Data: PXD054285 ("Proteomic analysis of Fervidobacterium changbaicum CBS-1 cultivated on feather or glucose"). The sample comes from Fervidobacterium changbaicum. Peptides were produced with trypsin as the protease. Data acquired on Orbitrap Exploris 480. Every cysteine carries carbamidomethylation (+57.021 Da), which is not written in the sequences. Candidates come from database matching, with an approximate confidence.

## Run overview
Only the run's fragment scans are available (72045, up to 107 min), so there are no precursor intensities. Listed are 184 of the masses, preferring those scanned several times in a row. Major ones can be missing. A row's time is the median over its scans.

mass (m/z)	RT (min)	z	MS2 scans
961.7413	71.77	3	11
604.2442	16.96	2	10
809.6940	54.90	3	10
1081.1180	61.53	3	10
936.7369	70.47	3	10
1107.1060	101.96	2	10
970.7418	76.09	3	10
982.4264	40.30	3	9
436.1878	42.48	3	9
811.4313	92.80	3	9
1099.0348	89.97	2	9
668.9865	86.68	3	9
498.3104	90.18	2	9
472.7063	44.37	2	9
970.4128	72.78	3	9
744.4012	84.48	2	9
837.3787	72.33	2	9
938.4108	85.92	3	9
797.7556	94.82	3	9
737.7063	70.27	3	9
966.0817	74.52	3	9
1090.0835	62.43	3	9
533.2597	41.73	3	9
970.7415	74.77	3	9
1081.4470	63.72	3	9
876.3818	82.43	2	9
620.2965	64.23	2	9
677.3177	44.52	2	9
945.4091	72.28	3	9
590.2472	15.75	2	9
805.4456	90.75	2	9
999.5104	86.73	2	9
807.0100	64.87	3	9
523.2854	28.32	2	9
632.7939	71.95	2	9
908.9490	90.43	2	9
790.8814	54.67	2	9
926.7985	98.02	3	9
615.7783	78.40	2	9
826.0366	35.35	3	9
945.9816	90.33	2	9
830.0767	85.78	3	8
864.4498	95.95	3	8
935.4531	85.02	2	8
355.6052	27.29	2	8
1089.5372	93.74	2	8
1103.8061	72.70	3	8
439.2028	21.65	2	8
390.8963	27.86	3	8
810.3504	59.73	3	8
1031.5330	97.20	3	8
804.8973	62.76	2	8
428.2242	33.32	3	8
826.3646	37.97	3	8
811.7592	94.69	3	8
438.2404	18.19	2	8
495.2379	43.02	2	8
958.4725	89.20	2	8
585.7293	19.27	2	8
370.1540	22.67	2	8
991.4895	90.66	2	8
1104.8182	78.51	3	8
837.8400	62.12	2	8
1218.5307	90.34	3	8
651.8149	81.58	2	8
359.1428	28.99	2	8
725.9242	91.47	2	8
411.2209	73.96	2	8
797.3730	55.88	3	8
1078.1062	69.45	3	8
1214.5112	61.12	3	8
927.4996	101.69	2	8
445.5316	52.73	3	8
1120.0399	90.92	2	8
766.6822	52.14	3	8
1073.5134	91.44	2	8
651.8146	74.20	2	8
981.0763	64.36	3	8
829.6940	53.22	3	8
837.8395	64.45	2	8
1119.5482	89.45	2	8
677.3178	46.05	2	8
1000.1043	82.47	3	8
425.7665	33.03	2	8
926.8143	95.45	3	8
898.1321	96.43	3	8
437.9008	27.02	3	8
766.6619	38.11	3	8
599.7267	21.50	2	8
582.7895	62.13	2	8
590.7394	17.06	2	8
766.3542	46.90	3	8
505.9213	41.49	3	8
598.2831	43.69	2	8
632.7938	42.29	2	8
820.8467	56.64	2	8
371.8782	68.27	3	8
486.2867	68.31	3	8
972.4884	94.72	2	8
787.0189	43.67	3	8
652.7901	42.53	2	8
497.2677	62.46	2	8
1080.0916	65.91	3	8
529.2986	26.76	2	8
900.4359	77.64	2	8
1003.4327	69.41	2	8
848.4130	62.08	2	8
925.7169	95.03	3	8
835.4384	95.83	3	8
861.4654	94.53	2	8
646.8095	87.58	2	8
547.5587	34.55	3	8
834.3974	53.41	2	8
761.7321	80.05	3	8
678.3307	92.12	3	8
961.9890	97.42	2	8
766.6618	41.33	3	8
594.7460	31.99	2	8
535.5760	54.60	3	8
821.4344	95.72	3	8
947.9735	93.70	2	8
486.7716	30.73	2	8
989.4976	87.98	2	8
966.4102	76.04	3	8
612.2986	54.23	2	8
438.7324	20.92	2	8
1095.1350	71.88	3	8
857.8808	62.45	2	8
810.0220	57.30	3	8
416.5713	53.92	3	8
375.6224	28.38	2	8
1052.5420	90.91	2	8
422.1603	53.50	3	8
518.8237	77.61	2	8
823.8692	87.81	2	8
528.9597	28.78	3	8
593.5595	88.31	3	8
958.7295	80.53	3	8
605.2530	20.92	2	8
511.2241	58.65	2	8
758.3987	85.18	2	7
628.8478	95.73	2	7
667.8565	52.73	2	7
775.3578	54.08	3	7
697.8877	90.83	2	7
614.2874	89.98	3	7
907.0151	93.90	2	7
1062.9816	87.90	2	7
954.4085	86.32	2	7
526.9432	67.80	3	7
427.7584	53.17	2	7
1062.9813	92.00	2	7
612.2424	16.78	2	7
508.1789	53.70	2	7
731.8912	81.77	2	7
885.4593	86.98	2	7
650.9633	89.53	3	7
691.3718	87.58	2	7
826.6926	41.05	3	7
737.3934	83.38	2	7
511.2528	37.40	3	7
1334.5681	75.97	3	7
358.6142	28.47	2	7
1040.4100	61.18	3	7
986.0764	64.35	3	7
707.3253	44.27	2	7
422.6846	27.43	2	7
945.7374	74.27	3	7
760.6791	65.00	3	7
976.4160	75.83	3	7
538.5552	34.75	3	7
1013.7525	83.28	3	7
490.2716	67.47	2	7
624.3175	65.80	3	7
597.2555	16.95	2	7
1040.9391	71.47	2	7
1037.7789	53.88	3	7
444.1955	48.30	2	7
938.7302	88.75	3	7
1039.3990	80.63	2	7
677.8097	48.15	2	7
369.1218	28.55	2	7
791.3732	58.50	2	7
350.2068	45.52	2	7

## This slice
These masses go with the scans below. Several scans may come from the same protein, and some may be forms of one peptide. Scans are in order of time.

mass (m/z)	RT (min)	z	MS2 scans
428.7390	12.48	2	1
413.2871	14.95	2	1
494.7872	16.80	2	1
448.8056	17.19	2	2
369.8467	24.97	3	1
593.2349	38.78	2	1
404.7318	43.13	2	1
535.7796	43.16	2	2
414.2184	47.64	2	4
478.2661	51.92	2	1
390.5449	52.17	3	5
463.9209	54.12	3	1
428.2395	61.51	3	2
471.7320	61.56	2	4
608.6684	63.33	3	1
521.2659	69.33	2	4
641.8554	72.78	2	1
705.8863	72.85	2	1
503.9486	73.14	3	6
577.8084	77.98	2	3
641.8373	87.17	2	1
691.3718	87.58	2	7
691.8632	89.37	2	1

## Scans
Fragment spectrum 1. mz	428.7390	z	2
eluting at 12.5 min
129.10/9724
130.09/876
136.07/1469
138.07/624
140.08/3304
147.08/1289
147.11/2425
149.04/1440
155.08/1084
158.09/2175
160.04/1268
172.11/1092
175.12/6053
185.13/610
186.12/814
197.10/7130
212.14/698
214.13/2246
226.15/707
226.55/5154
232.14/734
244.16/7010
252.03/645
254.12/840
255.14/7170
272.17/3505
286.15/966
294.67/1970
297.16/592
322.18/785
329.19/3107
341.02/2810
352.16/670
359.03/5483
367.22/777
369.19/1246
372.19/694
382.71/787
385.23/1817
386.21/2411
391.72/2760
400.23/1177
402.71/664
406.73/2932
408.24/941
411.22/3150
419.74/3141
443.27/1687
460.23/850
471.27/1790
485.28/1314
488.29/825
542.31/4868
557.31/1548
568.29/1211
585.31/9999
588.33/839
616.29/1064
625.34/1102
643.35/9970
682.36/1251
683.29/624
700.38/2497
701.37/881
Leading candidate: GRTGVNPR
Assignment confidence: 0.99
From: HU family DNA-binding protein (CBS1_08035, A0ABX5QTF4)
Ion assignments:
129.10/9724 ?
130.09/876 ?
136.07/1469 ?
138.07/624 ?
140.08/3304 ?
147.08/1289 ?
147.11/2425 ?
149.04/1440 ?
155.08/1084 ?
158.09/2175 y1-NH3
160.04/1268 ?
172.11/1092 ?
175.12/6053 y1
185.13/610 ?
186.12/814 ?
197.10/7130 b2-NH3
212.14/698 ?
214.13/2246 b2
226.15/707 ?
226.55/5154 ?
232.14/734 ?
244.16/7010 ?
252.03/645 ?
254.12/840 ?
255.14/7170 y2-NH3
272.17/3505 y2
286.15/966 ?
294.67/1970 ?
297.16/592 b3-H2O
322.18/785 y6^2+
329.19/3107 ?
341.02/2810 ?
352.16/670 ?
359.03/5483 ?
367.22/777 ?
369.19/1246 y3-NH3
372.19/694 b4
382.71/787 ?
385.23/1817 ?
386.21/2411 y3
391.72/2760 y7-NH3^2+
400.23/1177 y7^2+
402.71/664 ?
406.73/2932 ?
408.24/941 ?
411.22/3150 ?
419.74/3141 precursor-H2O^2+
443.27/1687 a5
460.23/850 ?
471.27/1790 b5
485.28/1314 y4
488.29/825 ?
542.31/4868 y5
557.31/1548 a6
568.29/1211 b6-NH3
585.31/9999 b6
588.33/839 ?
616.29/1064 ?
625.34/1102 y6-H2O
643.35/9970 y6
682.36/1251 b7
683.29/624 ?
700.38/2497 ?
701.37/881 ?

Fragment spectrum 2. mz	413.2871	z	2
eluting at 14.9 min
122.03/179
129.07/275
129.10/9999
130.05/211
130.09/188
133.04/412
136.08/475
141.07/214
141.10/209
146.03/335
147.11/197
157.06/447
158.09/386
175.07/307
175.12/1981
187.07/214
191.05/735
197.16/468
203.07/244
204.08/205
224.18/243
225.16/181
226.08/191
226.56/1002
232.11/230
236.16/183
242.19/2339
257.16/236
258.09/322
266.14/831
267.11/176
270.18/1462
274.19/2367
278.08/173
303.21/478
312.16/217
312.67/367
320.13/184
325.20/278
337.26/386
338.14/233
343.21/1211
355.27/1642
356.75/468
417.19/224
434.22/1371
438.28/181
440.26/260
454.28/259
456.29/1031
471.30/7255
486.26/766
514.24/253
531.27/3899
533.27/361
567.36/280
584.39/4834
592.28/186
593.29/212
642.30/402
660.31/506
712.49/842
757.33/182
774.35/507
Leading candidate: IKIPARK
Assignment confidence: 0.95
From: HU family DNA-binding protein (CBS1_08035, A0ABX5QTF4)
Ion assignments:
122.03/179 ?
129.07/275 ?
129.10/9999 y1-H2O
130.05/211 ?
130.09/188 y1-NH3
133.04/412 ?
136.08/475 ?
141.07/214 ?
141.10/209 ?
146.03/335 ?
147.11/197 y1
157.06/447 ?
158.09/386 ?
175.07/307 ?
175.12/1981 ?
187.07/214 ?
191.05/735 ?
197.16/468 ?
203.07/244 ?
204.08/205 ?
224.18/243 b2-H2O
225.16/181 b2-NH3
226.08/191 ?
226.56/1002 ?
232.11/230 ?
236.16/183 y4^2+
242.19/2339 b2
257.16/236 ?
258.09/322 ?
266.14/831 ?
267.11/176 ?
270.18/1462 ?
274.19/2367 ?
278.08/173 ?
303.21/478 y2
312.16/217 ?
312.67/367 ?
320.13/184 ?
325.20/278 PAR internal
337.26/386 b3-H2O
338.14/233 ?
343.21/1211 ?
355.27/1642 b3
356.75/468 y6^2+
417.19/224 ?
434.22/1371 ?
438.28/181 ?
440.26/260 ?
454.28/259 y4-NH3
456.29/1031 ?
471.30/7255 y4
486.26/766 ?
514.24/253 ?
531.27/3899 ?
533.27/361 ?
567.36/280 y5-NH3
584.39/4834 y5
592.28/186 ?
593.29/212 ?
642.30/402 ?
660.31/506 ?
712.49/842 y6
757.33/182 ?
774.35/507 ?

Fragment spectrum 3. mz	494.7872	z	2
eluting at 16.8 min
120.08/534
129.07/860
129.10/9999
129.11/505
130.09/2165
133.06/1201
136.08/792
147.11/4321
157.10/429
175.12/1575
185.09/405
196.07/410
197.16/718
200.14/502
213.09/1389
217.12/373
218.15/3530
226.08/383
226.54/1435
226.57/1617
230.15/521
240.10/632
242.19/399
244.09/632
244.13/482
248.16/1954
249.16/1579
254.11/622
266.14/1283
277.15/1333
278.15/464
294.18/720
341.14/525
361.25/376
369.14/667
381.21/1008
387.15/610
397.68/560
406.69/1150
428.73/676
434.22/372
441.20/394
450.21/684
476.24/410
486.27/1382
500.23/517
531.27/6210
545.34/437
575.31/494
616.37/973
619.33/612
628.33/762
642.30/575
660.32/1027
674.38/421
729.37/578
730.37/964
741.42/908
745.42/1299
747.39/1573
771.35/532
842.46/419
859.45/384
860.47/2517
Leading candidate: KLQEEITK
Assignment confidence: 0.99
From: Phosphoribosylformylglycinamidine synthase subunit PurL (purL, A0ABX5QRF3)
Ion assignments:
120.08/534 ?
129.07/860 ?
129.10/9999 y1-H2O
129.11/505 ?
130.09/2165 y1-NH3
133.06/1201 ?
136.08/792 ?
147.11/4321 y1
157.10/429 ?
175.12/1575 ?
185.09/405 ?
196.07/410 ?
197.16/718 ?
200.14/502 ?
213.09/1389 ?
217.12/373 ?
218.15/3530 ?
226.08/383 ?
226.54/1435 ?
226.57/1617 ?
230.15/521 y2-H2O
240.10/632 ?
242.19/399 b2
244.09/632 ?
244.13/482 ?
248.16/1954 y2
249.16/1579 ?
254.11/622 ?
266.14/1283 ?
277.15/1333 ?
278.15/464 ?
294.18/720 ?
341.14/525 ?
361.25/376 y3
369.14/667 ?
381.21/1008 ?
387.15/610 QEE internal
397.68/560 ?
406.69/1150 ?
428.73/676 ?
434.22/372 ?
441.20/394 ?
450.21/684 ?
476.24/410 ?
486.27/1382 precursor-NH3^2+
500.23/517 LQEE internal
531.27/6210 ?
545.34/437 ?
575.31/494 ?
616.37/973 ?
619.33/612 y5
628.33/762 b5
642.30/575 ?
660.32/1027 ?
674.38/421 ?
729.37/578 ?
730.37/964 y6-NH3
741.42/908 b6
745.42/1299 ?
747.39/1573 y6
771.35/532 ?
842.46/419 b7
859.45/384 ?
860.47/2517 y7

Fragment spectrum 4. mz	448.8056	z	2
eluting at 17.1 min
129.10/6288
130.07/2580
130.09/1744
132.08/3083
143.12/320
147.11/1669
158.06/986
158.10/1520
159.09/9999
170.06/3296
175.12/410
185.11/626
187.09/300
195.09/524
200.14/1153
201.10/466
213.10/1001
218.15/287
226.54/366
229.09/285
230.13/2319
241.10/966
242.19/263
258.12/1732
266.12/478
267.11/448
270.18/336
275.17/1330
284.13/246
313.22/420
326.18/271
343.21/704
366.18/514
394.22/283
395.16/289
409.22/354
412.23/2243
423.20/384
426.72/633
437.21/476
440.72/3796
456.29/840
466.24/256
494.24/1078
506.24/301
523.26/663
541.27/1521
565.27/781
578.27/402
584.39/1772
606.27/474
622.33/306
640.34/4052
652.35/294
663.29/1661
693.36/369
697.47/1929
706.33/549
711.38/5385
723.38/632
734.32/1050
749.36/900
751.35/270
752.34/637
Leading candidate: AKIKIPAR
Assignment confidence: 0.90
From: HU family DNA-binding protein (CBS1_08035, A0ABX5QTF4)
Ion assignments:
129.10/6288 ?
130.07/2580 ?
130.09/1744 ?
132.08/3083 ?
143.12/320 ?
147.11/1669 ?
158.06/986 ?
158.10/1520 ?
159.09/9999 ?
170.06/3296 ?
175.12/410 y1
185.11/626 ?
187.09/300 ?
195.09/524 ?
200.14/1153 b2
201.10/466 ?
213.10/1001 ?
218.15/287 ?
226.54/366 ?
229.09/285 ?
230.13/2319 ?
241.10/966 ?
242.19/263 ?
258.12/1732 ?
266.12/478 ?
267.11/448 ?
270.18/336 ?
275.17/1330 ?
284.13/246 ?
313.22/420 b3
326.18/271 y3-NH3
343.21/704 y3
366.18/514 ?
394.22/283 ?
395.16/289 ?
409.22/354 ?
412.23/2243 ?
423.20/384 ?
426.72/633 ?
437.21/476 ?
440.72/3796 ?
456.29/840 y4
466.24/256 ?
494.24/1078 ?
506.24/301 ?
523.26/663 ?
541.27/1521 ?
565.27/781 ?
578.27/402 ?
584.39/1772 y5
606.27/474 ?
622.33/306 ?
640.34/4052 ?
652.35/294 ?
663.29/1661 ?
693.36/369 ?
697.47/1929 y6
706.33/549 ?
711.38/5385 ?
723.38/632 ?
734.32/1050 ?
749.36/900 ?
751.35/270 ?
752.34/637 ?

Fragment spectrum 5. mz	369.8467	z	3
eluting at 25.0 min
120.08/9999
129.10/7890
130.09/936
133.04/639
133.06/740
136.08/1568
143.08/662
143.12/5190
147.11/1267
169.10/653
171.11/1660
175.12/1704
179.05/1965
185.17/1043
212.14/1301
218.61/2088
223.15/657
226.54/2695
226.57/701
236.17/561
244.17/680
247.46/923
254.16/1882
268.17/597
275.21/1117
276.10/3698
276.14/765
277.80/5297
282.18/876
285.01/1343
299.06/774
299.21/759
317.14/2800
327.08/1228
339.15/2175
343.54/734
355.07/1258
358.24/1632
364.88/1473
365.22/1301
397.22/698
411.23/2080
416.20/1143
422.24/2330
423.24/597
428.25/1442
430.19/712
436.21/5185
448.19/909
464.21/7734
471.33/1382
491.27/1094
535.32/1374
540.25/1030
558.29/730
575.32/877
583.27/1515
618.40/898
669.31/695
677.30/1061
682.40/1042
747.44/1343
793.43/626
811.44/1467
Leading candidate: VISMHDYSR
Assignment confidence: 0.60
From: Phosphoribosylformylglycinamidine synthase subunit PurL (purL, A0ABX5QRF3), if the peptide is right
Ion assignments:
120.08/9999 ?
129.10/7890 ?
130.09/936 ?
133.04/639 ?
133.06/740 ?
136.08/1568 imm Y
143.08/662 ?
143.12/5190 ?
147.11/1267 ?
169.10/653 ?
171.11/1660 ?
175.12/1704 y1
179.05/1965 ?
185.17/1043 a2
212.14/1301 ?
218.61/2088 ?
223.15/657 ?
226.54/2695 ?
226.57/701 ?
236.17/561 ?
244.17/680 ?
247.46/923 ?
254.16/1882 ?
268.17/597 ?
275.21/1117 ?
276.10/3698 ?
276.14/765 ?
277.80/5297 ?
282.18/876 b3-H2O
285.01/1343 ?
299.06/774 ?
299.21/759 ?
317.14/2800 ?
327.08/1228 ?
339.15/2175 y5^2+
343.54/734 ?
355.07/1258 ?
358.24/1632 ?
364.88/1473 ?
365.22/1301 ?
397.22/698 ?
411.23/2080 ?
416.20/1143 ?
422.24/2330 ?
423.24/597 ?
428.25/1442 ?
430.19/712 ?
436.21/5185 ?
448.19/909 y7^2+
464.21/7734 ?
471.33/1382 ?
491.27/1094 ?
535.32/1374 ?
540.25/1030 y4
558.29/730 ?
575.32/877 ?
583.27/1515 ?
618.40/898 ?
669.31/695 ?
677.30/1061 y5
682.40/1042 ?
747.44/1343 ?
793.43/626 ?
811.44/1467 ?

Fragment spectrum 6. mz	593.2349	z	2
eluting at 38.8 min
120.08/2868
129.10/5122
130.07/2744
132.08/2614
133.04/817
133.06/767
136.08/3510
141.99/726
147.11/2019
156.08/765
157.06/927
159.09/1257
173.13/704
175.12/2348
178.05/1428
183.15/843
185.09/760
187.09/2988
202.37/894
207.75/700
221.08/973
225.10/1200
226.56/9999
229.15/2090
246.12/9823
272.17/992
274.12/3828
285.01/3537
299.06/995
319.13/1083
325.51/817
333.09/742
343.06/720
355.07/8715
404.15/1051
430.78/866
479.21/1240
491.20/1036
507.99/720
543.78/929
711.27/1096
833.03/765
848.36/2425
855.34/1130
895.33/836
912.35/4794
Leading candidate: none found

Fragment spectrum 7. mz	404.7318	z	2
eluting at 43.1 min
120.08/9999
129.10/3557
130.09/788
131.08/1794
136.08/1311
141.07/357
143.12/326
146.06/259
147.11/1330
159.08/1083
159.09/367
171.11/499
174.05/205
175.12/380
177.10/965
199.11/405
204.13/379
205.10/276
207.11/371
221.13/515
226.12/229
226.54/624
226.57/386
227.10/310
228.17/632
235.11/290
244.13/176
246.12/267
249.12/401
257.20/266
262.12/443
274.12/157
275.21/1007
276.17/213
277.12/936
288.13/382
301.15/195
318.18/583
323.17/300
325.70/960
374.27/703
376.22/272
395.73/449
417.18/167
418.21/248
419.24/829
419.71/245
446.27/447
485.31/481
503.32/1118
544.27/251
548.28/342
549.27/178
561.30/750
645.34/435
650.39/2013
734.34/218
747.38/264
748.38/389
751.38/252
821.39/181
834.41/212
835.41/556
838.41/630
Leading candidate: GTFEVKK
Assignment confidence: 0.99
From: HU family DNA-binding protein (CBS1_08035, A0ABX5QTF4)
Ion assignments:
120.08/9999 imm F
129.10/3557 y1-H2O
130.09/788 y1-NH3
131.08/1794 a2
136.08/1311 ?
141.07/357 b2-H2O
143.12/326 ?
146.06/259 ?
147.11/1330 y1
159.08/1083 b2
159.09/367 ?
171.11/499 ?
174.05/205 ?
175.12/380 ?
177.10/965 ?
199.11/405 ?
204.13/379 ?
205.10/276 ?
207.11/371 ?
221.13/515 TF-CO internal
226.12/229 ?
226.54/624 ?
226.57/386 ?
227.10/310 ?
228.17/632 VK internal
235.11/290 ?
244.13/176 ?
246.12/267 ?
249.12/401 TF internal
257.20/266 y2-H2O
262.12/443 ?
274.12/157 ?
275.21/1007 y2
276.17/213 ?
277.12/936 FE internal
288.13/382 b3-H2O
301.15/195 ?
318.18/583 ?
323.17/300 ?
325.70/960 y5^2+
374.27/703 y3
376.22/272 y6^2+
395.73/449 precursor-H2O^2+
417.18/167 b4-H2O
418.21/248 ?
419.24/829 ?
419.71/245 ?
446.27/447 ?
485.31/481 y4-H2O
503.32/1118 y4
544.27/251 ?
548.28/342 ?
549.27/178 ?
561.30/750 ?
645.34/435 ?
650.39/2013 y5
734.34/218 ?
747.38/264 ?
748.38/389 ?
751.38/252 ?
821.39/181 ?
834.41/212 ?
835.41/556 ?
838.41/630 ?

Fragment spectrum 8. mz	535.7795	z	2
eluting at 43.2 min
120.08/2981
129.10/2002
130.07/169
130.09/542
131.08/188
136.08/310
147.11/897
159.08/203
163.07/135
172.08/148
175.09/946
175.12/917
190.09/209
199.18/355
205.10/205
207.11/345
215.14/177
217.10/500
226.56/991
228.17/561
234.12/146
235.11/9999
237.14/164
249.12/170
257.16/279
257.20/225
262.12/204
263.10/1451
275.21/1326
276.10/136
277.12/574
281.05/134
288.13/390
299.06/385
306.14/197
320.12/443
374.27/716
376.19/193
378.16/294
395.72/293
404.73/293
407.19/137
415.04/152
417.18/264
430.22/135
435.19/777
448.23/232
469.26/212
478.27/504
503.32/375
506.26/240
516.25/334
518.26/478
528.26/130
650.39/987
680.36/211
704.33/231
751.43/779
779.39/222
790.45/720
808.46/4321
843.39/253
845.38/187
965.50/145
Compared with scan 7, this peptide measures about 262.10 Da heavier. The peaks in common include scan 7's y1, y2, y3, y4 and y5.
Leading candidate: DFGTFEVKK
Assignment confidence: 0.99
From: HU family DNA-binding protein (CBS1_08035, A0ABX5QTF4)
Ion assignments:
120.08/2981 imm F
129.10/2002 y1-H2O
130.07/169 ?
130.09/542 y1-NH3
131.08/188 GT-CO internal
136.08/310 ?
147.11/897 y1
159.08/203 GT internal
163.07/135 ?
172.08/148 ?
175.09/946 ?
175.12/917 ?
190.09/209 ?
199.18/355 ?
205.10/205 FG internal
207.11/345 ?
215.14/177 ?
217.10/500 ?
226.56/991 ?
228.17/561 VK internal
234.12/146 ?
235.11/9999 a2
237.14/164 ?
249.12/170 TF internal
257.16/279 ?
257.20/225 y2-H2O
262.12/204 ?
263.10/1451 b2
275.21/1326 y2
276.10/136 ?
277.12/574 FE internal
281.05/134 ?
288.13/390 FGT-H2O internal
299.06/385 ?
306.14/197 FGT internal
320.12/443 b3
374.27/716 y3
376.19/193 FEV internal
378.16/294 ?
395.72/293 y7-H2O^2+
404.73/293 y7^2+
407.19/137 ?
415.04/152 ?
417.18/264 ?
430.22/135 ?
435.19/777 GTFE internal
448.23/232 ?
469.26/212 y8-H2O^2+
478.27/504 y8^2+
503.32/375 y4
506.26/240 ?
516.25/334 ?
518.26/478 ?
528.26/130 ?
650.39/987 y5
680.36/211 ?
704.33/231 ?
751.43/779 y6
779.39/222 ?
790.45/720 y7-H2O
808.46/4321 y7
843.39/253 ?
845.38/187 ?
965.50/145 ?

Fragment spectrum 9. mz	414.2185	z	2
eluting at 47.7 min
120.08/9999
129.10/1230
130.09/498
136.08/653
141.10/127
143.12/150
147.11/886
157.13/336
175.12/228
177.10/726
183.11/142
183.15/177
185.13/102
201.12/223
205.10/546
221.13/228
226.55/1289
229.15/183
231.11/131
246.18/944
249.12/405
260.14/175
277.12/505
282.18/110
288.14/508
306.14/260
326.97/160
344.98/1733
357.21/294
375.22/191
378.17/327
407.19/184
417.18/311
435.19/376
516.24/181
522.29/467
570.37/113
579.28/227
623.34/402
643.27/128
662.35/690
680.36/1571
Leading candidate: FGTFEVK
Assignment confidence: 0.99
From: HU family DNA-binding protein (CBS1_08035, A0ABX5QTF4)
Ion assignments:
120.08/9999 imm F
129.10/1230 y1-H2O
130.09/498 y1-NH3
136.08/653 ?
141.10/127 ?
143.12/150 ?
147.11/886 y1
157.13/336 ?
175.12/228 ?
177.10/726 a2
183.11/142 ?
183.15/177 ?
185.13/102 ?
201.12/223 ?
205.10/546 b2
221.13/228 TF-CO internal
226.55/1289 ?
229.15/183 y2-NH3
231.11/131 TF-H2O internal
246.18/944 y2
249.12/405 TF internal
260.14/175 ?
277.12/505 FE internal
282.18/110 ?
288.14/508 b3-H2O
306.14/260 b3
326.97/160 ?
344.98/1733 ?
357.21/294 y3-H2O
375.22/191 y3
378.17/327 TFE internal
407.19/184 ?
417.18/311 ?
435.19/376 GTFE internal
516.24/181 ?
522.29/467 y4
570.37/113 ?
579.28/227 ?
623.34/402 y5
643.27/128 ?
662.35/690 y6-H2O
680.36/1571 y6

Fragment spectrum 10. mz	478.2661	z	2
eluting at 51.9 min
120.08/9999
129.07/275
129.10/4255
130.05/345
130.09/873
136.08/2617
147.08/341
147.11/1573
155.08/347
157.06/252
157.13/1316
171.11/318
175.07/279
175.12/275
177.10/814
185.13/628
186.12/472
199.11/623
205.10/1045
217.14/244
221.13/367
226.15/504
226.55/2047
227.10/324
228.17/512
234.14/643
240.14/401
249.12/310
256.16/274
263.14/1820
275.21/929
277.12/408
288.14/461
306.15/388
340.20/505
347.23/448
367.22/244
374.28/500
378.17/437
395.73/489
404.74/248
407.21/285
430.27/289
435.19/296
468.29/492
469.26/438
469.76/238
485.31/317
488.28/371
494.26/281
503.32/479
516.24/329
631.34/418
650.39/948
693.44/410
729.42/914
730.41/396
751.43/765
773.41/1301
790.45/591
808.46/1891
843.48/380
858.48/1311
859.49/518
Relative to scan 8, this peptide measures about 115.03 Da lighter. The peaks in common include that scan's y1, y2, y3, y4, y5, y6 and y7. Moved by the same mass: scan 8's b3 to 205.10 (b2 here).
Leading candidate: FGTFEVKK
Assignment confidence: 0.99
From: HU family DNA-binding protein (CBS1_08035, A0ABX5QTF4)
Ion assignments:
120.08/9999 imm F
129.07/275 ?
129.10/4255 y1-H2O
130.05/345 ?
130.09/873 y1-NH3
136.08/2617 ?
147.08/341 ?
147.11/1573 y1
155.08/347 ?
157.06/252 ?
157.13/1316 ?
171.11/318 ?
175.07/279 ?
175.12/275 ?
177.10/814 a2
185.13/628 ?
186.12/472 ?
199.11/623 ?
205.10/1045 b2
217.14/244 ?
221.13/367 TF-CO internal
226.15/504 ?
226.55/2047 ?
227.10/324 ?
228.17/512 VK internal
234.14/643 ?
240.14/401 ?
249.12/310 TF internal
256.16/274 ?
263.14/1820 ?
275.21/929 y2
277.12/408 FE internal
288.14/461 b3-H2O
306.15/388 b3
340.20/505 ?
347.23/448 ?
367.22/244 y6-H2O^2+
374.28/500 y3
378.17/437 TFE internal
395.73/489 ?
404.74/248 ?
407.21/285 ?
430.27/289 ?
435.19/296 GTFE internal
468.29/492 ?
469.26/438 precursor-H2O^2+
469.76/238 ?
485.31/317 y4-H2O
488.28/371 ?
494.26/281 ?
503.32/479 y4
516.24/329 ?
631.34/418 ?
650.39/948 y5
693.44/410 ?
729.42/914 ?
730.41/396 ?
751.43/765 y6
773.41/1301 ?
790.45/591 y7-H2O
808.46/1891 y7
843.48/380 ?
858.48/1311 ?
859.49/518 ?

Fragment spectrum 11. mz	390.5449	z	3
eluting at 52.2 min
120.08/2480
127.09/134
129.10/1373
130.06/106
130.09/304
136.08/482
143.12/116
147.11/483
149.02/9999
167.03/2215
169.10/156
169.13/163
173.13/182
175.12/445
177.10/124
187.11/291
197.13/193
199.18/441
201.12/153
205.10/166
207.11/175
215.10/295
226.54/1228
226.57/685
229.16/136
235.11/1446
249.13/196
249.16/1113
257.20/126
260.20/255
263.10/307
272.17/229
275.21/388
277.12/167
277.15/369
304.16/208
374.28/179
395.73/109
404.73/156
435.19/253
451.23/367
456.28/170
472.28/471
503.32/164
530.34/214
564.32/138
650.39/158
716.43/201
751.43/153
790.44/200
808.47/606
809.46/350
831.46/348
Compared with scan 8, the neutral mass is about 99.07 Da heavier. Shared peaks include scan 8's y1, y2, y3, y4, y5, y6, y7 and y7^2+.
Leading candidate: VDFGTFEVKK
Assignment confidence: 0.99
From: HU family DNA-binding protein (CBS1_08035, A0ABX5QTF4)
Ion assignments:
120.08/2480 imm F
127.09/134 ?
129.10/1373 y1-H2O
130.06/106 ?
130.09/304 y1-NH3
136.08/482 ?
143.12/116 ?
147.11/483 y1
149.02/9999 ?
167.03/2215 ?
169.10/156 ?
169.13/163 ?
173.13/182 ?
175.12/445 ?
177.10/124 ?
187.11/291 a2
197.13/193 ?
199.18/441 ?
201.12/153 ?
205.10/166 ?
207.11/175 ?
215.10/295 b2
226.54/1228 ?
226.57/685 ?
229.16/136 ?
235.11/1446 ?
249.13/196 ?
249.16/1113 ?
257.20/126 y2-H2O
260.20/255 ?
263.10/307 ?
272.17/229 ?
275.21/388 y2
277.12/167 ?
277.15/369 ?
304.16/208 ?
374.28/179 y3
395.73/109 y7-H2O^2+
404.73/156 y7^2+
435.19/253 ?
451.23/367 ?
456.28/170 ?
472.28/471 ?
503.32/164 y4
530.34/214 ?
564.32/138 ?
650.39/158 y5
716.43/201 ?
751.43/153 y6
790.44/200 y7-H2O
808.47/606 y7
809.46/350 ?
831.46/348 ?

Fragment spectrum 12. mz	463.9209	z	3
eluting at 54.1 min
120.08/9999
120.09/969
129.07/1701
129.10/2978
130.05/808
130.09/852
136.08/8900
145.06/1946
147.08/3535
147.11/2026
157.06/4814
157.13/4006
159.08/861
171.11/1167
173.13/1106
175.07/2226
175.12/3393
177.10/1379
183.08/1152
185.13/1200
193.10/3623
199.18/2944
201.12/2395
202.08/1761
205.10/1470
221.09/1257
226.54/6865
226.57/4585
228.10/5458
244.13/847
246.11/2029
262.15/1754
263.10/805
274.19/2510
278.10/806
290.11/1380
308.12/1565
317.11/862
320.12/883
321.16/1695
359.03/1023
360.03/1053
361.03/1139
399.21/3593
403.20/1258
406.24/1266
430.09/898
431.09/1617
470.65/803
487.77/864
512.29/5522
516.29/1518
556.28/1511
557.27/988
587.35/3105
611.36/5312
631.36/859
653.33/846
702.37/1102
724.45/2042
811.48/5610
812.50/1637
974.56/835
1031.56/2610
Leading candidate: SSALGYSLVIHSR
Assignment confidence: 0.99
From: Phosphoribosylformylglycinamidine synthase subunit PurL (purL, A0ABX5QRF3)
Ion assignments:
120.08/9999 ?
120.09/969 ?
129.07/1701 ?
129.10/2978 ?
130.05/808 ?
130.09/852 ?
136.08/8900 imm Y
145.06/1946 ?
147.08/3535 a2
147.11/2026 ?
157.06/4814 b2-H2O
157.13/4006 AL-CO internal
159.08/861 SA internal
171.11/1167 LG internal
173.13/1106 SL-CO internal
175.07/2226 b2
175.12/3393 y1
177.10/1379 ?
183.08/1152 ?
185.13/1200 AL internal
193.10/3623 GY-CO internal
199.18/2944 ?
201.12/2395 SL internal
202.08/1761 ?
205.10/1470 ?
221.09/1257 GY internal
226.54/6865 ?
226.57/4585 ?
228.10/5458 b3-H2O
244.13/847 ?
246.11/2029 b3
262.15/1754 y2
263.10/805 ?
274.19/2510 ?
278.10/806 ?
290.11/1380 GYS-H2O internal
308.12/1565 GYS internal
317.11/862 ?
320.12/883 ?
321.16/1695 ?
359.03/1023 ?
360.03/1053 ?
361.03/1139 ?
399.21/3593 y3
403.20/1258 ?
406.24/1266 y7^2+
430.09/898 ?
431.09/1617 ?
470.65/803 ?
487.77/864 y8^2+
512.29/5522 y4
516.29/1518 y9^2+
556.28/1511 ?
557.27/988 ?
587.35/3105 ?
611.36/5312 y5
631.36/859 ?
653.33/846 ?
702.37/1102 ?
724.45/2042 y6
811.48/5610 y7
812.50/1637 ?
974.56/835 ?
1031.56/2610 y9

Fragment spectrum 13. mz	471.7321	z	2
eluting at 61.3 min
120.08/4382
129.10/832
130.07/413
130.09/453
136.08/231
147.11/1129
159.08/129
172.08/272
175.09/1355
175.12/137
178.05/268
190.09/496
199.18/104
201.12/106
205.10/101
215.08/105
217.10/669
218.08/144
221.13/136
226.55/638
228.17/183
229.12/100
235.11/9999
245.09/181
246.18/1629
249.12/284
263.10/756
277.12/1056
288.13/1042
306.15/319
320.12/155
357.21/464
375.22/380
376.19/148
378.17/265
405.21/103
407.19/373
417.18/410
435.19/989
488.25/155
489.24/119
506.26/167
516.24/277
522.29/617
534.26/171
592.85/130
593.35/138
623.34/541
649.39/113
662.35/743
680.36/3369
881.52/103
Compared with scan 9, this peptide measures about 115.03 Da heavier. Recurring here: that scan's y1, y2, y3, y4, y5 and y6. Moved by the same mass: scan 9's b2 to 320.12 (b3 here).
Leading candidate: DFGTFEVK
Assignment confidence: 0.99
From: HU family DNA-binding protein (CBS1_08035, A0ABX5QTF4)
Ion assignments:
120.08/4382 imm F
129.10/832 y1-H2O
130.07/413 ?
130.09/453 y1-NH3
136.08/231 ?
147.11/1129 y1
159.08/129 GT internal
172.08/272 ?
175.09/1355 ?
175.12/137 ?
178.05/268 ?
190.09/496 ?
199.18/104 ?
201.12/106 EV-CO internal
205.10/101 FG internal
215.08/105 ?
217.10/669 ?
218.08/144 ?
221.13/136 TF-CO internal
226.55/638 ?
228.17/183 y2-H2O
229.12/100 EV internal
235.11/9999 a2
245.09/181 b2-H2O
246.18/1629 y2
249.12/284 TF internal
263.10/756 b2
277.12/1056 FE internal
288.13/1042 FGT-H2O internal
306.15/319 FGT internal
320.12/155 b3
357.21/464 y3-H2O
375.22/380 y3
376.19/148 FEV internal
378.17/265 TFE internal
405.21/103 y7-H2O^2+
407.19/373 ?
417.18/410 ?
435.19/989 GTFE internal
488.25/155 ?
489.24/119 ?
506.26/167 ?
516.24/277 ?
522.29/617 y4
534.26/171 ?
592.85/130 ?
593.35/138 ?
623.34/541 y5
649.39/113 ?
662.35/743 y6-H2O
680.36/3369 y6
881.52/103 ?

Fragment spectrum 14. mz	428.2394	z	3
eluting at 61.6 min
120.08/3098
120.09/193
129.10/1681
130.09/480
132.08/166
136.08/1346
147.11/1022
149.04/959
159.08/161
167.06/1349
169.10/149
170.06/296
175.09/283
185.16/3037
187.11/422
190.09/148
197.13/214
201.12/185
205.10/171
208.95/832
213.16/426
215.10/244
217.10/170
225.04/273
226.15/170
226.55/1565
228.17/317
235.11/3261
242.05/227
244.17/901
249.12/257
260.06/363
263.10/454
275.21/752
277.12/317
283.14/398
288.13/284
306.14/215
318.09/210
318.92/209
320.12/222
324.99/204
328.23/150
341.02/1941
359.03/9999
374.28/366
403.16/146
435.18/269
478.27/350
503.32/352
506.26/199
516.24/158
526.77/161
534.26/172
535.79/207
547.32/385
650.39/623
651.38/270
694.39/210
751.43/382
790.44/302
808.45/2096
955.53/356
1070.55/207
Compared with scan 11, the neutral mass is about 113.08 Da heavier. Recurring here: scan 11's y1, y2, y3, y4, y5, y6 and y7.
Leading candidate: LVDFGTFEVKK
Assignment confidence: 0.99
From: HU family DNA-binding protein (CBS1_08035, A0ABX5QTF4)
Ion assignments:
120.08/3098 imm F
120.09/193 ?
129.10/1681 y1-H2O
130.09/480 y1-NH3
132.08/166 ?
136.08/1346 ?
147.11/1022 y1
149.04/959 ?
159.08/161 ?
167.06/1349 ?
169.10/149 ?
170.06/296 ?
175.09/283 ?
185.16/3037 a2
187.11/422 ?
190.09/148 ?
197.13/214 ?
201.12/185 ?
205.10/171 ?
208.95/832 ?
213.16/426 b2
215.10/244 ?
217.10/170 ?
225.04/273 ?
226.15/170 ?
226.55/1565 ?
228.17/317 ?
235.11/3261 ?
242.05/227 ?
244.17/901 ?
249.12/257 ?
260.06/363 ?
263.10/454 ?
275.21/752 y2
277.12/317 ?
283.14/398 ?
288.13/284 FGT-H2O internal
306.14/215 FGT internal
318.09/210 ?
318.92/209 ?
320.12/222 DFG internal
324.99/204 ?
328.23/150 ?
341.02/1941 ?
359.03/9999 ?
374.28/366 y3
403.16/146 ?
435.18/269 ?
478.27/350 y8^2+
503.32/352 y4
506.26/199 ?
516.24/158 ?
526.77/161 y9-H2O^2+
534.26/172 ?
535.79/207 y9^2+
547.32/385 ?
650.39/623 y5
651.38/270 ?
694.39/210 ?
751.43/382 y6
790.44/302 y7-H2O
808.45/2096 y7
955.53/356 y8
1070.55/207 y9

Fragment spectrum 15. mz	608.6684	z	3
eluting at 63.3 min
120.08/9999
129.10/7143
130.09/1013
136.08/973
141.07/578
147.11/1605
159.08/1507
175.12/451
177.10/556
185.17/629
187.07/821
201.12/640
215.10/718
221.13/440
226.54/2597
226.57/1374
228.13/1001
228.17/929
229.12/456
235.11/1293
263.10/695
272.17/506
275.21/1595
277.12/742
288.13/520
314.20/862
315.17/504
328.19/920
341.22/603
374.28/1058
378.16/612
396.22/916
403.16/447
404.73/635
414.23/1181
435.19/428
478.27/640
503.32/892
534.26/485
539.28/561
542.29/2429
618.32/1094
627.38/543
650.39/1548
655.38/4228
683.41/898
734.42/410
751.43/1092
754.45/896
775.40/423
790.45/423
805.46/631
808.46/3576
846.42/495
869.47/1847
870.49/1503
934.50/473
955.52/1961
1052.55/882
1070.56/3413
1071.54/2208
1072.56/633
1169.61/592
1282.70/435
Relative to scan 14, this peptide measures about 541.29 Da heavier. Recurring here: that scan's y3, y4, y5, y6, y7, y8, y8^2+ and y9. Shifted by that mass: scan 14's b2 to 754.45 (b7 here).
Leading candidate: GEKVQLVDFGTFEVKK
Assignment confidence: 0.99
From: HU family DNA-binding protein (CBS1_08035, A0ABX5QTF4)
Ion assignments:
120.08/9999 imm F
129.10/7143 y1-H2O
130.09/1013 y1-NH3
136.08/973 ?
141.07/578 ?
147.11/1605 y1
159.08/1507 a2
175.12/451 ?
177.10/556 ?
185.17/629 ?
187.07/821 b2
201.12/640 EV-CO internal
215.10/718 VD internal
221.13/440 ?
226.54/2597 ?
226.57/1374 ?
228.13/1001 VQ internal
228.17/929 KV internal
229.12/456 EV internal
235.11/1293 DF-CO internal
263.10/695 DF internal
272.17/506 ?
275.21/1595 y2
277.12/742 FE internal
288.13/520 ?
314.20/862 ?
315.17/504 b3
328.19/920 b6^2+
341.22/603 VQL internal
374.28/1058 y3
378.16/612 ?
396.22/916 b4-H2O
403.16/447 ?
404.73/635 y7^2+
414.23/1181 b4
435.19/428 GTFE internal
478.27/640 y8^2+
503.32/892 y4
534.26/485 ?
539.28/561 ?
542.29/2429 b5
618.32/1094 ?
627.38/543 ?
650.39/1548 y5
655.38/4228 b6
683.41/898 ?
734.42/410 y6-NH3
751.43/1092 y6
754.45/896 b7
775.40/423 b14^2+
790.45/423 y7-H2O
805.46/631 ?
808.46/3576 y7
846.42/495 ?
869.47/1847 b8
870.49/1503 ?
934.50/473 ?
955.52/1961 y8
1052.55/882 y9-H2O
1070.56/3413 y9
1071.54/2208 ?
1072.56/633 ?
1169.61/592 y10
1282.70/435 y11

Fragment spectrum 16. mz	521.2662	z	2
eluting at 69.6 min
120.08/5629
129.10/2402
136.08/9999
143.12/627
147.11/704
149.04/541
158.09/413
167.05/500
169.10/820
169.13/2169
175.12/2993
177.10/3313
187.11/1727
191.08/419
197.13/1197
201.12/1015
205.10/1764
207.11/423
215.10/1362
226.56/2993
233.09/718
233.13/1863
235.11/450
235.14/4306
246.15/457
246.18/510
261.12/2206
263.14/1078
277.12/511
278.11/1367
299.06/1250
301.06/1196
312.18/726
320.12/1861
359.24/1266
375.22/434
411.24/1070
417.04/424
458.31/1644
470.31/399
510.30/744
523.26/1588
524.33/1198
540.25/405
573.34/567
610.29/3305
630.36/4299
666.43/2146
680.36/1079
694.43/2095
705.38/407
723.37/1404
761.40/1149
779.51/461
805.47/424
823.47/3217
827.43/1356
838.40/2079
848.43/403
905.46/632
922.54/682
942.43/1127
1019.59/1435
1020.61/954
Relative to scan 13, the neutral mass is about 99.07 Da heavier. Shared peaks include that scan's y1, y2, y3 and y6.
Leading candidate: VDFGTFEVK
Assignment confidence: 0.85
From: HU family DNA-binding protein (CBS1_08035, A0ABX5QTF4)
Ion assignments:
120.08/5629 imm F
129.10/2402 y1-H2O
136.08/9999 ?
143.12/627 ?
147.11/704 y1
149.04/541 ?
158.09/413 ?
167.05/500 ?
169.10/820 ?
169.13/2169 ?
175.12/2993 ?
177.10/3313 ?
187.11/1727 a2
191.08/419 ?
197.13/1197 ?
201.12/1015 ?
205.10/1764 ?
207.11/423 ?
215.10/1362 b2
226.56/2993 ?
233.09/718 ?
233.13/1863 ?
235.11/450 ?
235.14/4306 ?
246.15/457 ?
246.18/510 y2
261.12/2206 ?
263.14/1078 ?
277.12/511 ?
278.11/1367 ?
299.06/1250 ?
301.06/1196 ?
312.18/726 y5^2+
320.12/1861 ?
359.24/1266 ?
375.22/434 y3
411.24/1070 ?
417.04/424 ?
458.31/1644 ?
470.31/399 ?
510.30/744 ?
523.26/1588 ?
524.33/1198 ?
540.25/405 ?
573.34/567 ?
610.29/3305 ?
630.36/4299 ?
666.43/2146 ?
680.36/1079 y6
694.43/2095 ?
705.38/407 ?
723.37/1404 ?
761.40/1149 ?
779.51/461 ?
805.47/424 ?
823.47/3217 ?
827.43/1356 y7
838.40/2079 ?
848.43/403 ?
905.46/632 ?
922.54/682 ?
942.43/1127 ?
1019.59/1435 ?
1020.61/954 ?

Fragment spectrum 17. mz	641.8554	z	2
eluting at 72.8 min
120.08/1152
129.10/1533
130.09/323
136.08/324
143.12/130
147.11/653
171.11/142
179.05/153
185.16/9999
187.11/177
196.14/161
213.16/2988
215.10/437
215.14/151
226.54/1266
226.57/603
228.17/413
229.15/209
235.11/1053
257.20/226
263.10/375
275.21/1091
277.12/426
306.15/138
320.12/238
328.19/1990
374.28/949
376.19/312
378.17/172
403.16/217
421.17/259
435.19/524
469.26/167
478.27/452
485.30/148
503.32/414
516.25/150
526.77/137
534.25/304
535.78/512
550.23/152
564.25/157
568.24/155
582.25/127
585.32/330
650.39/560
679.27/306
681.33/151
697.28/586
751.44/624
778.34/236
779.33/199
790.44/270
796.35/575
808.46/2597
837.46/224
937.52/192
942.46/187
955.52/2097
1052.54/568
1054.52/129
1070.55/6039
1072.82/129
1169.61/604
The same neutral mass as scan 14, in a different charge state, but 11 min later. The peaks in common include that scan's y4, y5, y6, y7, y8, y8^2+, y9 and y9^2+.
Leading candidate: LVDFGTFEVKK
Assignment confidence: 0.99
From: HU family DNA-binding protein (CBS1_08035, A0ABX5QTF4)
Ion assignments:
120.08/1152 imm F
129.10/1533 y1-H2O
130.09/323 y1-NH3
136.08/324 ?
143.12/130 ?
147.11/653 y1
171.11/142 ?
179.05/153 ?
185.16/9999 a2
187.11/177 VD-CO internal
196.14/161 ?
213.16/2988 b2
215.10/437 VD internal
215.14/151 ?
226.54/1266 ?
226.57/603 ?
228.17/413 VK internal
229.15/209 ?
235.11/1053 DF-CO internal
257.20/226 y2-H2O
263.10/375 DF internal
275.21/1091 y2
277.12/426 FE internal
306.15/138 FGT internal
320.12/238 DFG internal
328.19/1990 b3
374.28/949 y3
376.19/312 FEV internal
378.17/172 TFE internal
403.16/217 ?
421.17/259 DFGT internal
435.19/524 GTFE internal
469.26/167 y8-H2O^2+
478.27/452 y8^2+
485.30/148 y4-H2O
503.32/414 y4
516.25/150 ?
526.77/137 ?
534.25/304 ?
535.78/512 y9^2+
550.23/152 ?
564.25/157 ?
568.24/155 ?
582.25/127 ?
585.32/330 y10^2+
650.39/560 y5
679.27/306 ?
681.33/151 ?
697.28/586 ?
751.44/624 y6
778.34/236 ?
779.33/199 ?
790.44/270 y7-H2O
796.35/575 ?
808.46/2597 y7
837.46/224 ?
937.52/192 y8-H2O
942.46/187 ?
955.52/2097 y8
1052.54/568 y9-H2O
1054.52/129 ?
1070.55/6039 y9
1072.82/129 ?
1169.61/604 y10

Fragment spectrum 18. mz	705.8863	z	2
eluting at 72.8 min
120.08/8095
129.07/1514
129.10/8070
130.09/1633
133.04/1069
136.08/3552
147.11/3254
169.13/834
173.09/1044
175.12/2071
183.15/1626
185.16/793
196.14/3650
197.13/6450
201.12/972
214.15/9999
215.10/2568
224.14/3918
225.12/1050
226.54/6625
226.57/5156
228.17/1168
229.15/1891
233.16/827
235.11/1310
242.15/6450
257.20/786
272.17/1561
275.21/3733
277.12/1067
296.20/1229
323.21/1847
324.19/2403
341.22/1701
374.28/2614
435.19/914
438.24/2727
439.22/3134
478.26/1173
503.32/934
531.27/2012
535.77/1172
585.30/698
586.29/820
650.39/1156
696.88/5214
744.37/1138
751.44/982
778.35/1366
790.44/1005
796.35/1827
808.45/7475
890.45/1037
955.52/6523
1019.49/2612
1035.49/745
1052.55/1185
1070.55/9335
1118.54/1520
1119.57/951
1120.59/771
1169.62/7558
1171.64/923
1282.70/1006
Against scan 14, this peptide measures about 128.06 Da heavier. Shared peaks include that scan's y4, y5, y6, y7, y8, y8^2+, y9 and y9^2+. Moved by the same mass: scan 14's b2 to 341.22 (b3 here).
Leading candidate: QLVDFGTFEVKK
Assignment confidence: 0.99
From: HU family DNA-binding protein (CBS1_08035, A0ABX5QTF4)
Ion assignments:
120.08/8095 imm F
129.07/1514 ?
129.10/8070 y1-H2O
130.09/1633 y1-NH3
133.04/1069 ?
136.08/3552 ?
147.11/3254 y1
169.13/834 ?
173.09/1044 ?
175.12/2071 ?
183.15/1626 ?
185.16/793 ?
196.14/3650 ?
197.13/6450 ?
201.12/972 ?
214.15/9999 a2
215.10/2568 VD internal
224.14/3918 b2-H2O
225.12/1050 b2-NH3
226.54/6625 ?
226.57/5156 ?
228.17/1168 VK internal
229.15/1891 ?
233.16/827 ?
235.11/1310 ?
242.15/6450 b2
257.20/786 y2-H2O
272.17/1561 ?
275.21/3733 y2
277.12/1067 FE internal
296.20/1229 ?
323.21/1847 b3-H2O
324.19/2403 b3-NH3
341.22/1701 b3
374.28/2614 y3
435.19/914 GTFE internal
438.24/2727 b4-H2O
439.22/3134 b4-NH3
478.26/1173 y8^2+
503.32/934 y4
531.27/2012 ?
535.77/1172 y9^2+
585.30/698 b5-H2O
586.29/820 b5-NH3
650.39/1156 y5
696.88/5214 precursor-H2O^2+
744.37/1138 b7-NH3
751.44/982 y6
778.35/1366 ?
790.44/1005 y7-H2O
796.35/1827 ?
808.45/7475 y7
890.45/1037 b8-H2O
955.52/6523 y8
1019.49/2612 b9-H2O
1035.49/745 ?
1052.55/1185 y9-H2O
1070.55/9335 y9
1118.54/1520 b10-H2O
1119.57/951 ?
1120.59/771 ?
1169.62/7558 y10
1171.64/923 ?
1282.70/1006 y11

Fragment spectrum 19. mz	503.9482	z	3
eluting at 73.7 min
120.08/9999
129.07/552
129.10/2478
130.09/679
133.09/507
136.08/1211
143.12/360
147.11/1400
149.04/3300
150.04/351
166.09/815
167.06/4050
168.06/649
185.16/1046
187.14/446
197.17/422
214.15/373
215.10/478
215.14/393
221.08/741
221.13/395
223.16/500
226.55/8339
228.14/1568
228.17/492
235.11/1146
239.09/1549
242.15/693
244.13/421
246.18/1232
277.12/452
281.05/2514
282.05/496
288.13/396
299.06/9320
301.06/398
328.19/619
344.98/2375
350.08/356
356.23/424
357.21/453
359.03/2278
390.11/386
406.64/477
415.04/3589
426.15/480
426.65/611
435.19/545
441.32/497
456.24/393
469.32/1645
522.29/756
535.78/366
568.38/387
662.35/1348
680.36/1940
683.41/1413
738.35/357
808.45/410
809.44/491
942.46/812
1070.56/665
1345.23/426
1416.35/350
Against scan 16, this peptide measures about 468.30 Da heavier. The peaks in common include that scan's y1, y2 and y6. Moved by the same mass: scan 16's b2 to 683.41 (b6 here).
Leading candidate: KVQLVDFGTFEVK
Assignment confidence: 0.99
From: HU family DNA-binding protein (CBS1_08035, A0ABX5QTF4)
Ion assignments:
120.08/9999 imm F
129.07/552 ?
129.10/2478 y1-H2O
130.09/679 y1-NH3
133.09/507 ?
136.08/1211 ?
143.12/360 ?
147.11/1400 y1
149.04/3300 ?
150.04/351 ?
166.09/815 ?
167.06/4050 ?
168.06/649 ?
185.16/1046 ?
187.14/446 ?
197.17/422 ?
214.15/373 ?
215.10/478 ?
215.14/393 ?
221.08/741 ?
221.13/395 ?
223.16/500 ?
226.55/8339 ?
228.14/1568 ?
228.17/492 b2
235.11/1146 ?
239.09/1549 ?
242.15/693 ?
244.13/421 ?
246.18/1232 y2
277.12/452 ?
281.05/2514 ?
282.05/496 ?
288.13/396 ?
299.06/9320 ?
301.06/398 ?
328.19/619 LVD internal
344.98/2375 ?
350.08/356 ?
356.23/424 b3
357.21/453 y3-H2O
359.03/2278 ?
390.11/386 ?
406.64/477 ?
415.04/3589 ?
426.15/480 ?
426.65/611 ?
435.19/545 GTFE internal
441.32/497 a4
456.24/393 ?
469.32/1645 b4
522.29/756 y4
535.78/366 ?
568.38/387 b5
662.35/1348 y6-H2O
680.36/1940 y6
683.41/1413 b6
738.35/357 ?
808.45/410 ?
809.44/491 ?
942.46/812 y8
1070.56/665 ?
1345.23/426 ?
1416.35/350 ?

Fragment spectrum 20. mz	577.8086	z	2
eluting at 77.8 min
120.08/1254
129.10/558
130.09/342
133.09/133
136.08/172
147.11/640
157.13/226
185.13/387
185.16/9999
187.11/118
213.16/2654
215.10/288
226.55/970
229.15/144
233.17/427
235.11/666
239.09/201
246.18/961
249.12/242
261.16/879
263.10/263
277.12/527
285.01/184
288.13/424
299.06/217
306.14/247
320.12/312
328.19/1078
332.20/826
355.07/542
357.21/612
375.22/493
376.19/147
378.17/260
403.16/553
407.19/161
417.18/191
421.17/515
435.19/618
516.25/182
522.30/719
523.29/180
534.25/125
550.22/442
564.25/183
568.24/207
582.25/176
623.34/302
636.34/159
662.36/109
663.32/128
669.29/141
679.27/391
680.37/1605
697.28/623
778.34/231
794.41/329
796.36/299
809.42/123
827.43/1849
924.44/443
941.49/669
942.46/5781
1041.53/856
Against scan 16, this peptide measures about 113.08 Da heavier. Shared peaks include scan 16's y1, y2, y3, y6 and y7. Moved by the same mass: scan 16's b2 to 328.19 (b3 here).
Leading candidate: LVDFGTFEVK
Assignment confidence: 0.99
From: HU family DNA-binding protein (CBS1_08035, A0ABX5QTF4)
Ion assignments:
120.08/1254 imm F
129.10/558 y1-H2O
130.09/342 y1-NH3
133.09/133 ?
136.08/172 ?
147.11/640 y1
157.13/226 ?
185.13/387 ?
185.16/9999 a2
187.11/118 VD-CO internal
213.16/2654 b2
215.10/288 VD internal
226.55/970 ?
229.15/144 y2-NH3
233.17/427 ?
235.11/666 DF-CO internal
239.09/201 ?
246.18/961 y2
249.12/242 TF internal
261.16/879 ?
263.10/263 DF internal
277.12/527 FE internal
285.01/184 ?
288.13/424 FGT-H2O internal
299.06/217 ?
306.14/247 FGT internal
320.12/312 DFG internal
328.19/1078 b3
332.20/826 ?
355.07/542 ?
357.21/612 y3-H2O
375.22/493 y3
376.19/147 FEV internal
378.17/260 TFE internal
403.16/553 ?
407.19/161 ?
417.18/191 ?
421.17/515 DFGT internal
435.19/618 GTFE internal
516.25/182 ?
522.30/719 y4
523.29/180 ?
534.25/125 ?
550.22/442 ?
564.25/183 ?
568.24/207 ?
582.25/176 ?
623.34/302 y5
636.34/159 ?
662.36/109 y6-H2O
663.32/128 ?
669.29/141 ?
679.27/391 ?
680.37/1605 y6
697.28/623 ?
778.34/231 ?
794.41/329 ?
796.36/299 ?
809.42/123 y7-H2O
827.43/1849 y7
924.44/443 y8-H2O
941.49/669 ?
942.46/5781 y8
1041.53/856 y9

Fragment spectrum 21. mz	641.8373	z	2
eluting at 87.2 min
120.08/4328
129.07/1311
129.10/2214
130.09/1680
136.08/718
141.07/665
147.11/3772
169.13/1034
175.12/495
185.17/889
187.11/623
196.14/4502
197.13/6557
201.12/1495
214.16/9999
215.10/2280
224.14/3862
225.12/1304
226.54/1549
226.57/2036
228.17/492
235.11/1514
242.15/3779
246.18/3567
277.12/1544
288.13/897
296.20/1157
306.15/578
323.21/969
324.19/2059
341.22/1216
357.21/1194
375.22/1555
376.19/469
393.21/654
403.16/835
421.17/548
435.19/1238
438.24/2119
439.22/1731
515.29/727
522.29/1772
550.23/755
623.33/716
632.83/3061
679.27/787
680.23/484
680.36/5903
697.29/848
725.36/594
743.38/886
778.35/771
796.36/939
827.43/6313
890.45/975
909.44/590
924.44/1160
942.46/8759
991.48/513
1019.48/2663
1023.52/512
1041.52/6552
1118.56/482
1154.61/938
Compared with scan 20, the neutral mass is about 128.06 Da heavier. Recurring here: scan 20's y2, y3, y4, y5, y6, y7, y8 and y9. Moved by the same mass: that scan's b2 to 341.22 (b3 here).
Leading candidate: QLVDFGTFEVK
Assignment confidence: 0.99
From: HU family DNA-binding protein (CBS1_08035, A0ABX5QTF4)
Ion assignments:
120.08/4328 imm F
129.07/1311 ?
129.10/2214 y1-H2O
130.09/1680 y1-NH3
136.08/718 ?
141.07/665 ?
147.11/3772 y1
169.13/1034 ?
175.12/495 ?
185.17/889 ?
187.11/623 VD-CO internal
196.14/4502 ?
197.13/6557 ?
201.12/1495 ?
214.16/9999 a2
215.10/2280 VD internal
224.14/3862 b2-H2O
225.12/1304 b2-NH3
226.54/1549 ?
226.57/2036 ?
228.17/492 y2-H2O
235.11/1514 ?
242.15/3779 b2
246.18/3567 y2
277.12/1544 FE internal
288.13/897 ?
296.20/1157 ?
306.15/578 ?
323.21/969 b3-H2O
324.19/2059 b3-NH3
341.22/1216 b3
357.21/1194 y3-H2O
375.22/1555 y3
376.19/469 FEV internal
393.21/654 ?
403.16/835 ?
421.17/548 DFGT internal
435.19/1238 GTFE internal
438.24/2119 b4-H2O
439.22/1731 b4-NH3
515.29/727 ?
522.29/1772 y4
550.23/755 ?
623.33/716 y5
632.83/3061 precursor-H2O^2+
679.27/787 ?
680.23/484 ?
680.36/5903 y6
697.29/848 ?
725.36/594 ?
743.38/886 b7-H2O
778.35/771 ?
796.36/939 ?
827.43/6313 y7
890.45/975 b8-H2O
909.44/590 ?
924.44/1160 y8-H2O
942.46/8759 y8
991.48/513 ?
1019.48/2663 b9-H2O
1023.52/512 y9-H2O
1041.52/6552 y9
1118.56/482 b10-H2O
1154.61/938 y10

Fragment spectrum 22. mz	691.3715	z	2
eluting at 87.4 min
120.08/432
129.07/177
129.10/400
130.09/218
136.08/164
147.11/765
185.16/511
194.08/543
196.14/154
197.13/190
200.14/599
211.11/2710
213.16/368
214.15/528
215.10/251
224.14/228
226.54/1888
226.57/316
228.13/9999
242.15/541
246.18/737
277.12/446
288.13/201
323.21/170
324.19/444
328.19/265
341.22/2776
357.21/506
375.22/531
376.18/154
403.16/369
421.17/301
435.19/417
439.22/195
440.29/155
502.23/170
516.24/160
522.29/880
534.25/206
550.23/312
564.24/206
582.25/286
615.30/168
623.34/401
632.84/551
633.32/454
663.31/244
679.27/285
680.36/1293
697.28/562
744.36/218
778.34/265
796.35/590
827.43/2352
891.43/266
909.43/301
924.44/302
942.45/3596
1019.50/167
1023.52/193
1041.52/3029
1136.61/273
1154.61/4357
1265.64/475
Compared with scan 21, this peptide measures about 99.07 Da heavier. Shared peaks include that scan's y3, y4, y5, y6, y7, y8, y9 and y10. Moved by the same mass: that scan's b2 to 341.22 (b3 here), b3 to 440.29 (b4 here).
Leading candidate: VQLVDFGTFEVK
Assignment confidence: 0.99
From: HU family DNA-binding protein (CBS1_08035, A0ABX5QTF4)
Ion assignments:
120.08/432 imm F
129.07/177 ?
129.10/400 y1-H2O
130.09/218 y1-NH3
136.08/164 ?
147.11/765 y1
185.16/511 LV-CO internal
194.08/543 ?
196.14/154 ?
197.13/190 ?
200.14/599 a2
211.11/2710 b2-NH3
213.16/368 LV internal
214.15/528 QL-CO internal
215.10/251 VD internal
224.14/228 ?
226.54/1888 ?
226.57/316 ?
228.13/9999 b2
242.15/541 QL internal
246.18/737 y2
277.12/446 FE internal
288.13/201 ?
323.21/170 b3-H2O
324.19/444 b3-NH3
328.19/265 LVD internal
341.22/2776 b3
357.21/506 y3-H2O
375.22/531 y3
376.18/154 FEV internal
403.16/369 ?
421.17/301 DFGT internal
435.19/417 GTFE internal
439.22/195 ?
440.29/155 b4
502.23/170 ?
516.24/160 ?
522.29/880 y4
534.25/206 ?
550.23/312 ?
564.24/206 ?
582.25/286 ?
615.30/168 ?
623.34/401 y5
632.84/551 y11-H2O^2+
633.32/454 y11-NH3^2+
663.31/244 ?
679.27/285 ?
680.36/1293 y6
697.28/562 ?
744.36/218 ?
778.34/265 ?
796.35/590 ?
827.43/2352 y7
891.43/266 ?
909.43/301 ?
924.44/302 y8-H2O
942.45/3596 y8
1019.50/167 ?
1023.52/193 y9-H2O
1041.52/3029 y9
1136.61/273 y10-H2O
1154.61/4357 y10
1265.64/475 y11-NH3

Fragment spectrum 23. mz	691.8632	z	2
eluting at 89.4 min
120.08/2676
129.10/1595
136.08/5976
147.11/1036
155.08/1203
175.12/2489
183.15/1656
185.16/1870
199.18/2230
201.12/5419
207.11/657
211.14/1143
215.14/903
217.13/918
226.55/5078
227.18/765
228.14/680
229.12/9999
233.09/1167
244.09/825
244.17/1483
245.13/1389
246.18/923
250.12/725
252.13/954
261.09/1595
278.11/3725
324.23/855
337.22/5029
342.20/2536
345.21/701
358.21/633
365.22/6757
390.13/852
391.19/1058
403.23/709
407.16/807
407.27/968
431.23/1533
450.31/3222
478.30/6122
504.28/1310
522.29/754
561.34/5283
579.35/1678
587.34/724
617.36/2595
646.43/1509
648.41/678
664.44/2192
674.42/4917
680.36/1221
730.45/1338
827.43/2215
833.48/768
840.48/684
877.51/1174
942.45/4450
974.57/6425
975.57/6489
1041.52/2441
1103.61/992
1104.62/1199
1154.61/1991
Compared with scan 22, this peptide measures about 0.98 Da heavier. Recurring here: that scan's y1, y2, y4, y6, y7, y8, y9 and y10. Moved by the same mass: scan 22's b2 to 229.12, b3 to 342.20.
Leading candidate: VQ[Deamidated]LVDFGTFEVK
Assignment confidence: 0.99
From: HU family DNA-binding protein (CBS1_08035, A0ABX5QTF4)
Ion assignments:
120.08/2676 imm F
129.10/1595 y1-H2O
136.08/5976 ?
147.11/1036 y1
155.08/1203 ?
175.12/2489 ?
183.15/1656 ?
185.16/1870 ?
199.18/2230 ?
201.12/5419 a2
207.11/657 ?
211.14/1143 ?
215.14/903 ?
217.13/918 ?
226.55/5078 ?
227.18/765 ?
228.14/680 ?
229.12/9999 b2
233.09/1167 ?
244.09/825 ?
244.17/1483 ?
245.13/1389 ?
246.18/923 y2
250.12/725 ?
252.13/954 ?
261.09/1595 ?
278.11/3725 ?
324.23/855 ?
337.22/5029 ?
342.20/2536 b3
345.21/701 ?
358.21/633 ?
365.22/6757 ?
390.13/852 ?
391.19/1058 ?
403.23/709 ?
407.16/807 ?
407.27/968 ?
431.23/1533 ?
450.31/3222 ?
478.30/6122 ?
504.28/1310 ?
522.29/754 y4
561.34/5283 ?
579.35/1678 ?
587.34/724 ?
617.36/2595 ?
646.43/1509 ?
648.41/678 ?
664.44/2192 ?
674.42/4917 ?
680.36/1221 y6
730.45/1338 ?
827.43/2215 y7
833.48/768 ?
840.48/684 ?
877.51/1174 ?
942.45/4450 y8
974.57/6425 ?
975.57/6489 ?
1041.52/2441 y9
1103.61/992 ?
1104.62/1199 ?
1154.61/1991 y10

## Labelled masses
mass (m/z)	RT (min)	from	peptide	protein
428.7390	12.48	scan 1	GRTGVNPR	HU family DNA-binding protein (A0ABX5QTF4)
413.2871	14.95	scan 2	IKIPARK	HU family DNA-binding protein (A0ABX5QTF4)
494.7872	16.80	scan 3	KLQEEITK	purL
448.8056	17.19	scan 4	AKIKIPAR	HU family DNA-binding protein (A0ABX5QTF4)
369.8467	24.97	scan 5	VISMHDYSR (uncertain)	purL, if the peptide is right
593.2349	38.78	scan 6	unassigned	-
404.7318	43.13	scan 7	GTFEVKK	HU family DNA-binding protein (A0ABX5QTF4)
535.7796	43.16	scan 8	DFGTFEVKK	HU family DNA-binding protein (A0ABX5QTF4)
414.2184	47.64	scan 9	FGTFEVK	HU family DNA-binding protein (A0ABX5QTF4)
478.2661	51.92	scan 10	FGTFEVKK	HU family DNA-binding protein (A0ABX5QTF4)
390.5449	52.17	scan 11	VDFGTFEVKK	HU family DNA-binding protein (A0ABX5QTF4)
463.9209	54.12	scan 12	SSALGYSLVIHSR	purL
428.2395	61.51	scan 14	LVDFGTFEVKK	HU family DNA-binding protein (A0ABX5QTF4)
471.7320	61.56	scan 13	DFGTFEVK	HU family DNA-binding protein (A0ABX5QTF4)
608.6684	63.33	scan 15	GEKVQLVDFGTFEVKK	HU family DNA-binding protein (A0ABX5QTF4)
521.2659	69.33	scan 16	VDFGTFEVK	HU family DNA-binding protein (A0ABX5QTF4)
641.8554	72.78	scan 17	LVDFGTFEVKK	HU family DNA-binding protein (A0ABX5QTF4)
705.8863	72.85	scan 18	QLVDFGTFEVKK	HU family DNA-binding protein (A0ABX5QTF4)
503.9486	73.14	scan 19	KVQLVDFGTFEVK	HU family DNA-binding protein (A0ABX5QTF4)
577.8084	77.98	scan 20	LVDFGTFEVK	HU family DNA-binding protein (A0ABX5QTF4)
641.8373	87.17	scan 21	QLVDFGTFEVK	HU family DNA-binding protein (A0ABX5QTF4)
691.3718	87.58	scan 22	VQLVDFGTFEVK	HU family DNA-binding protein (A0ABX5QTF4)
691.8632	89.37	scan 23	VQ[Deamidated]LVDFGTFEVK	HU family DNA-binding protein (A0ABX5QTF4)

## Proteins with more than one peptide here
- Scans 1, 2, 4, 7, 8, 9, 10, 11, 13, 14, 15, 16, 17, 18, 19, 20, 21, 22 and 23: 17 peptides of HU family DNA-binding protein (CBS1_08035, A0ABX5QTF4). These scans cover residues 39-54, 57-64 and 67-75 of its 91 residues.
- Scans 3 and 12: 2 peptides of Phosphoribosylformylglycinamidine synthase subunit PurL (purL, A0ABX5QRF3). These scans cover residues 394-406 and 529-536 of its 600 residues. Scan 5 may belong here too.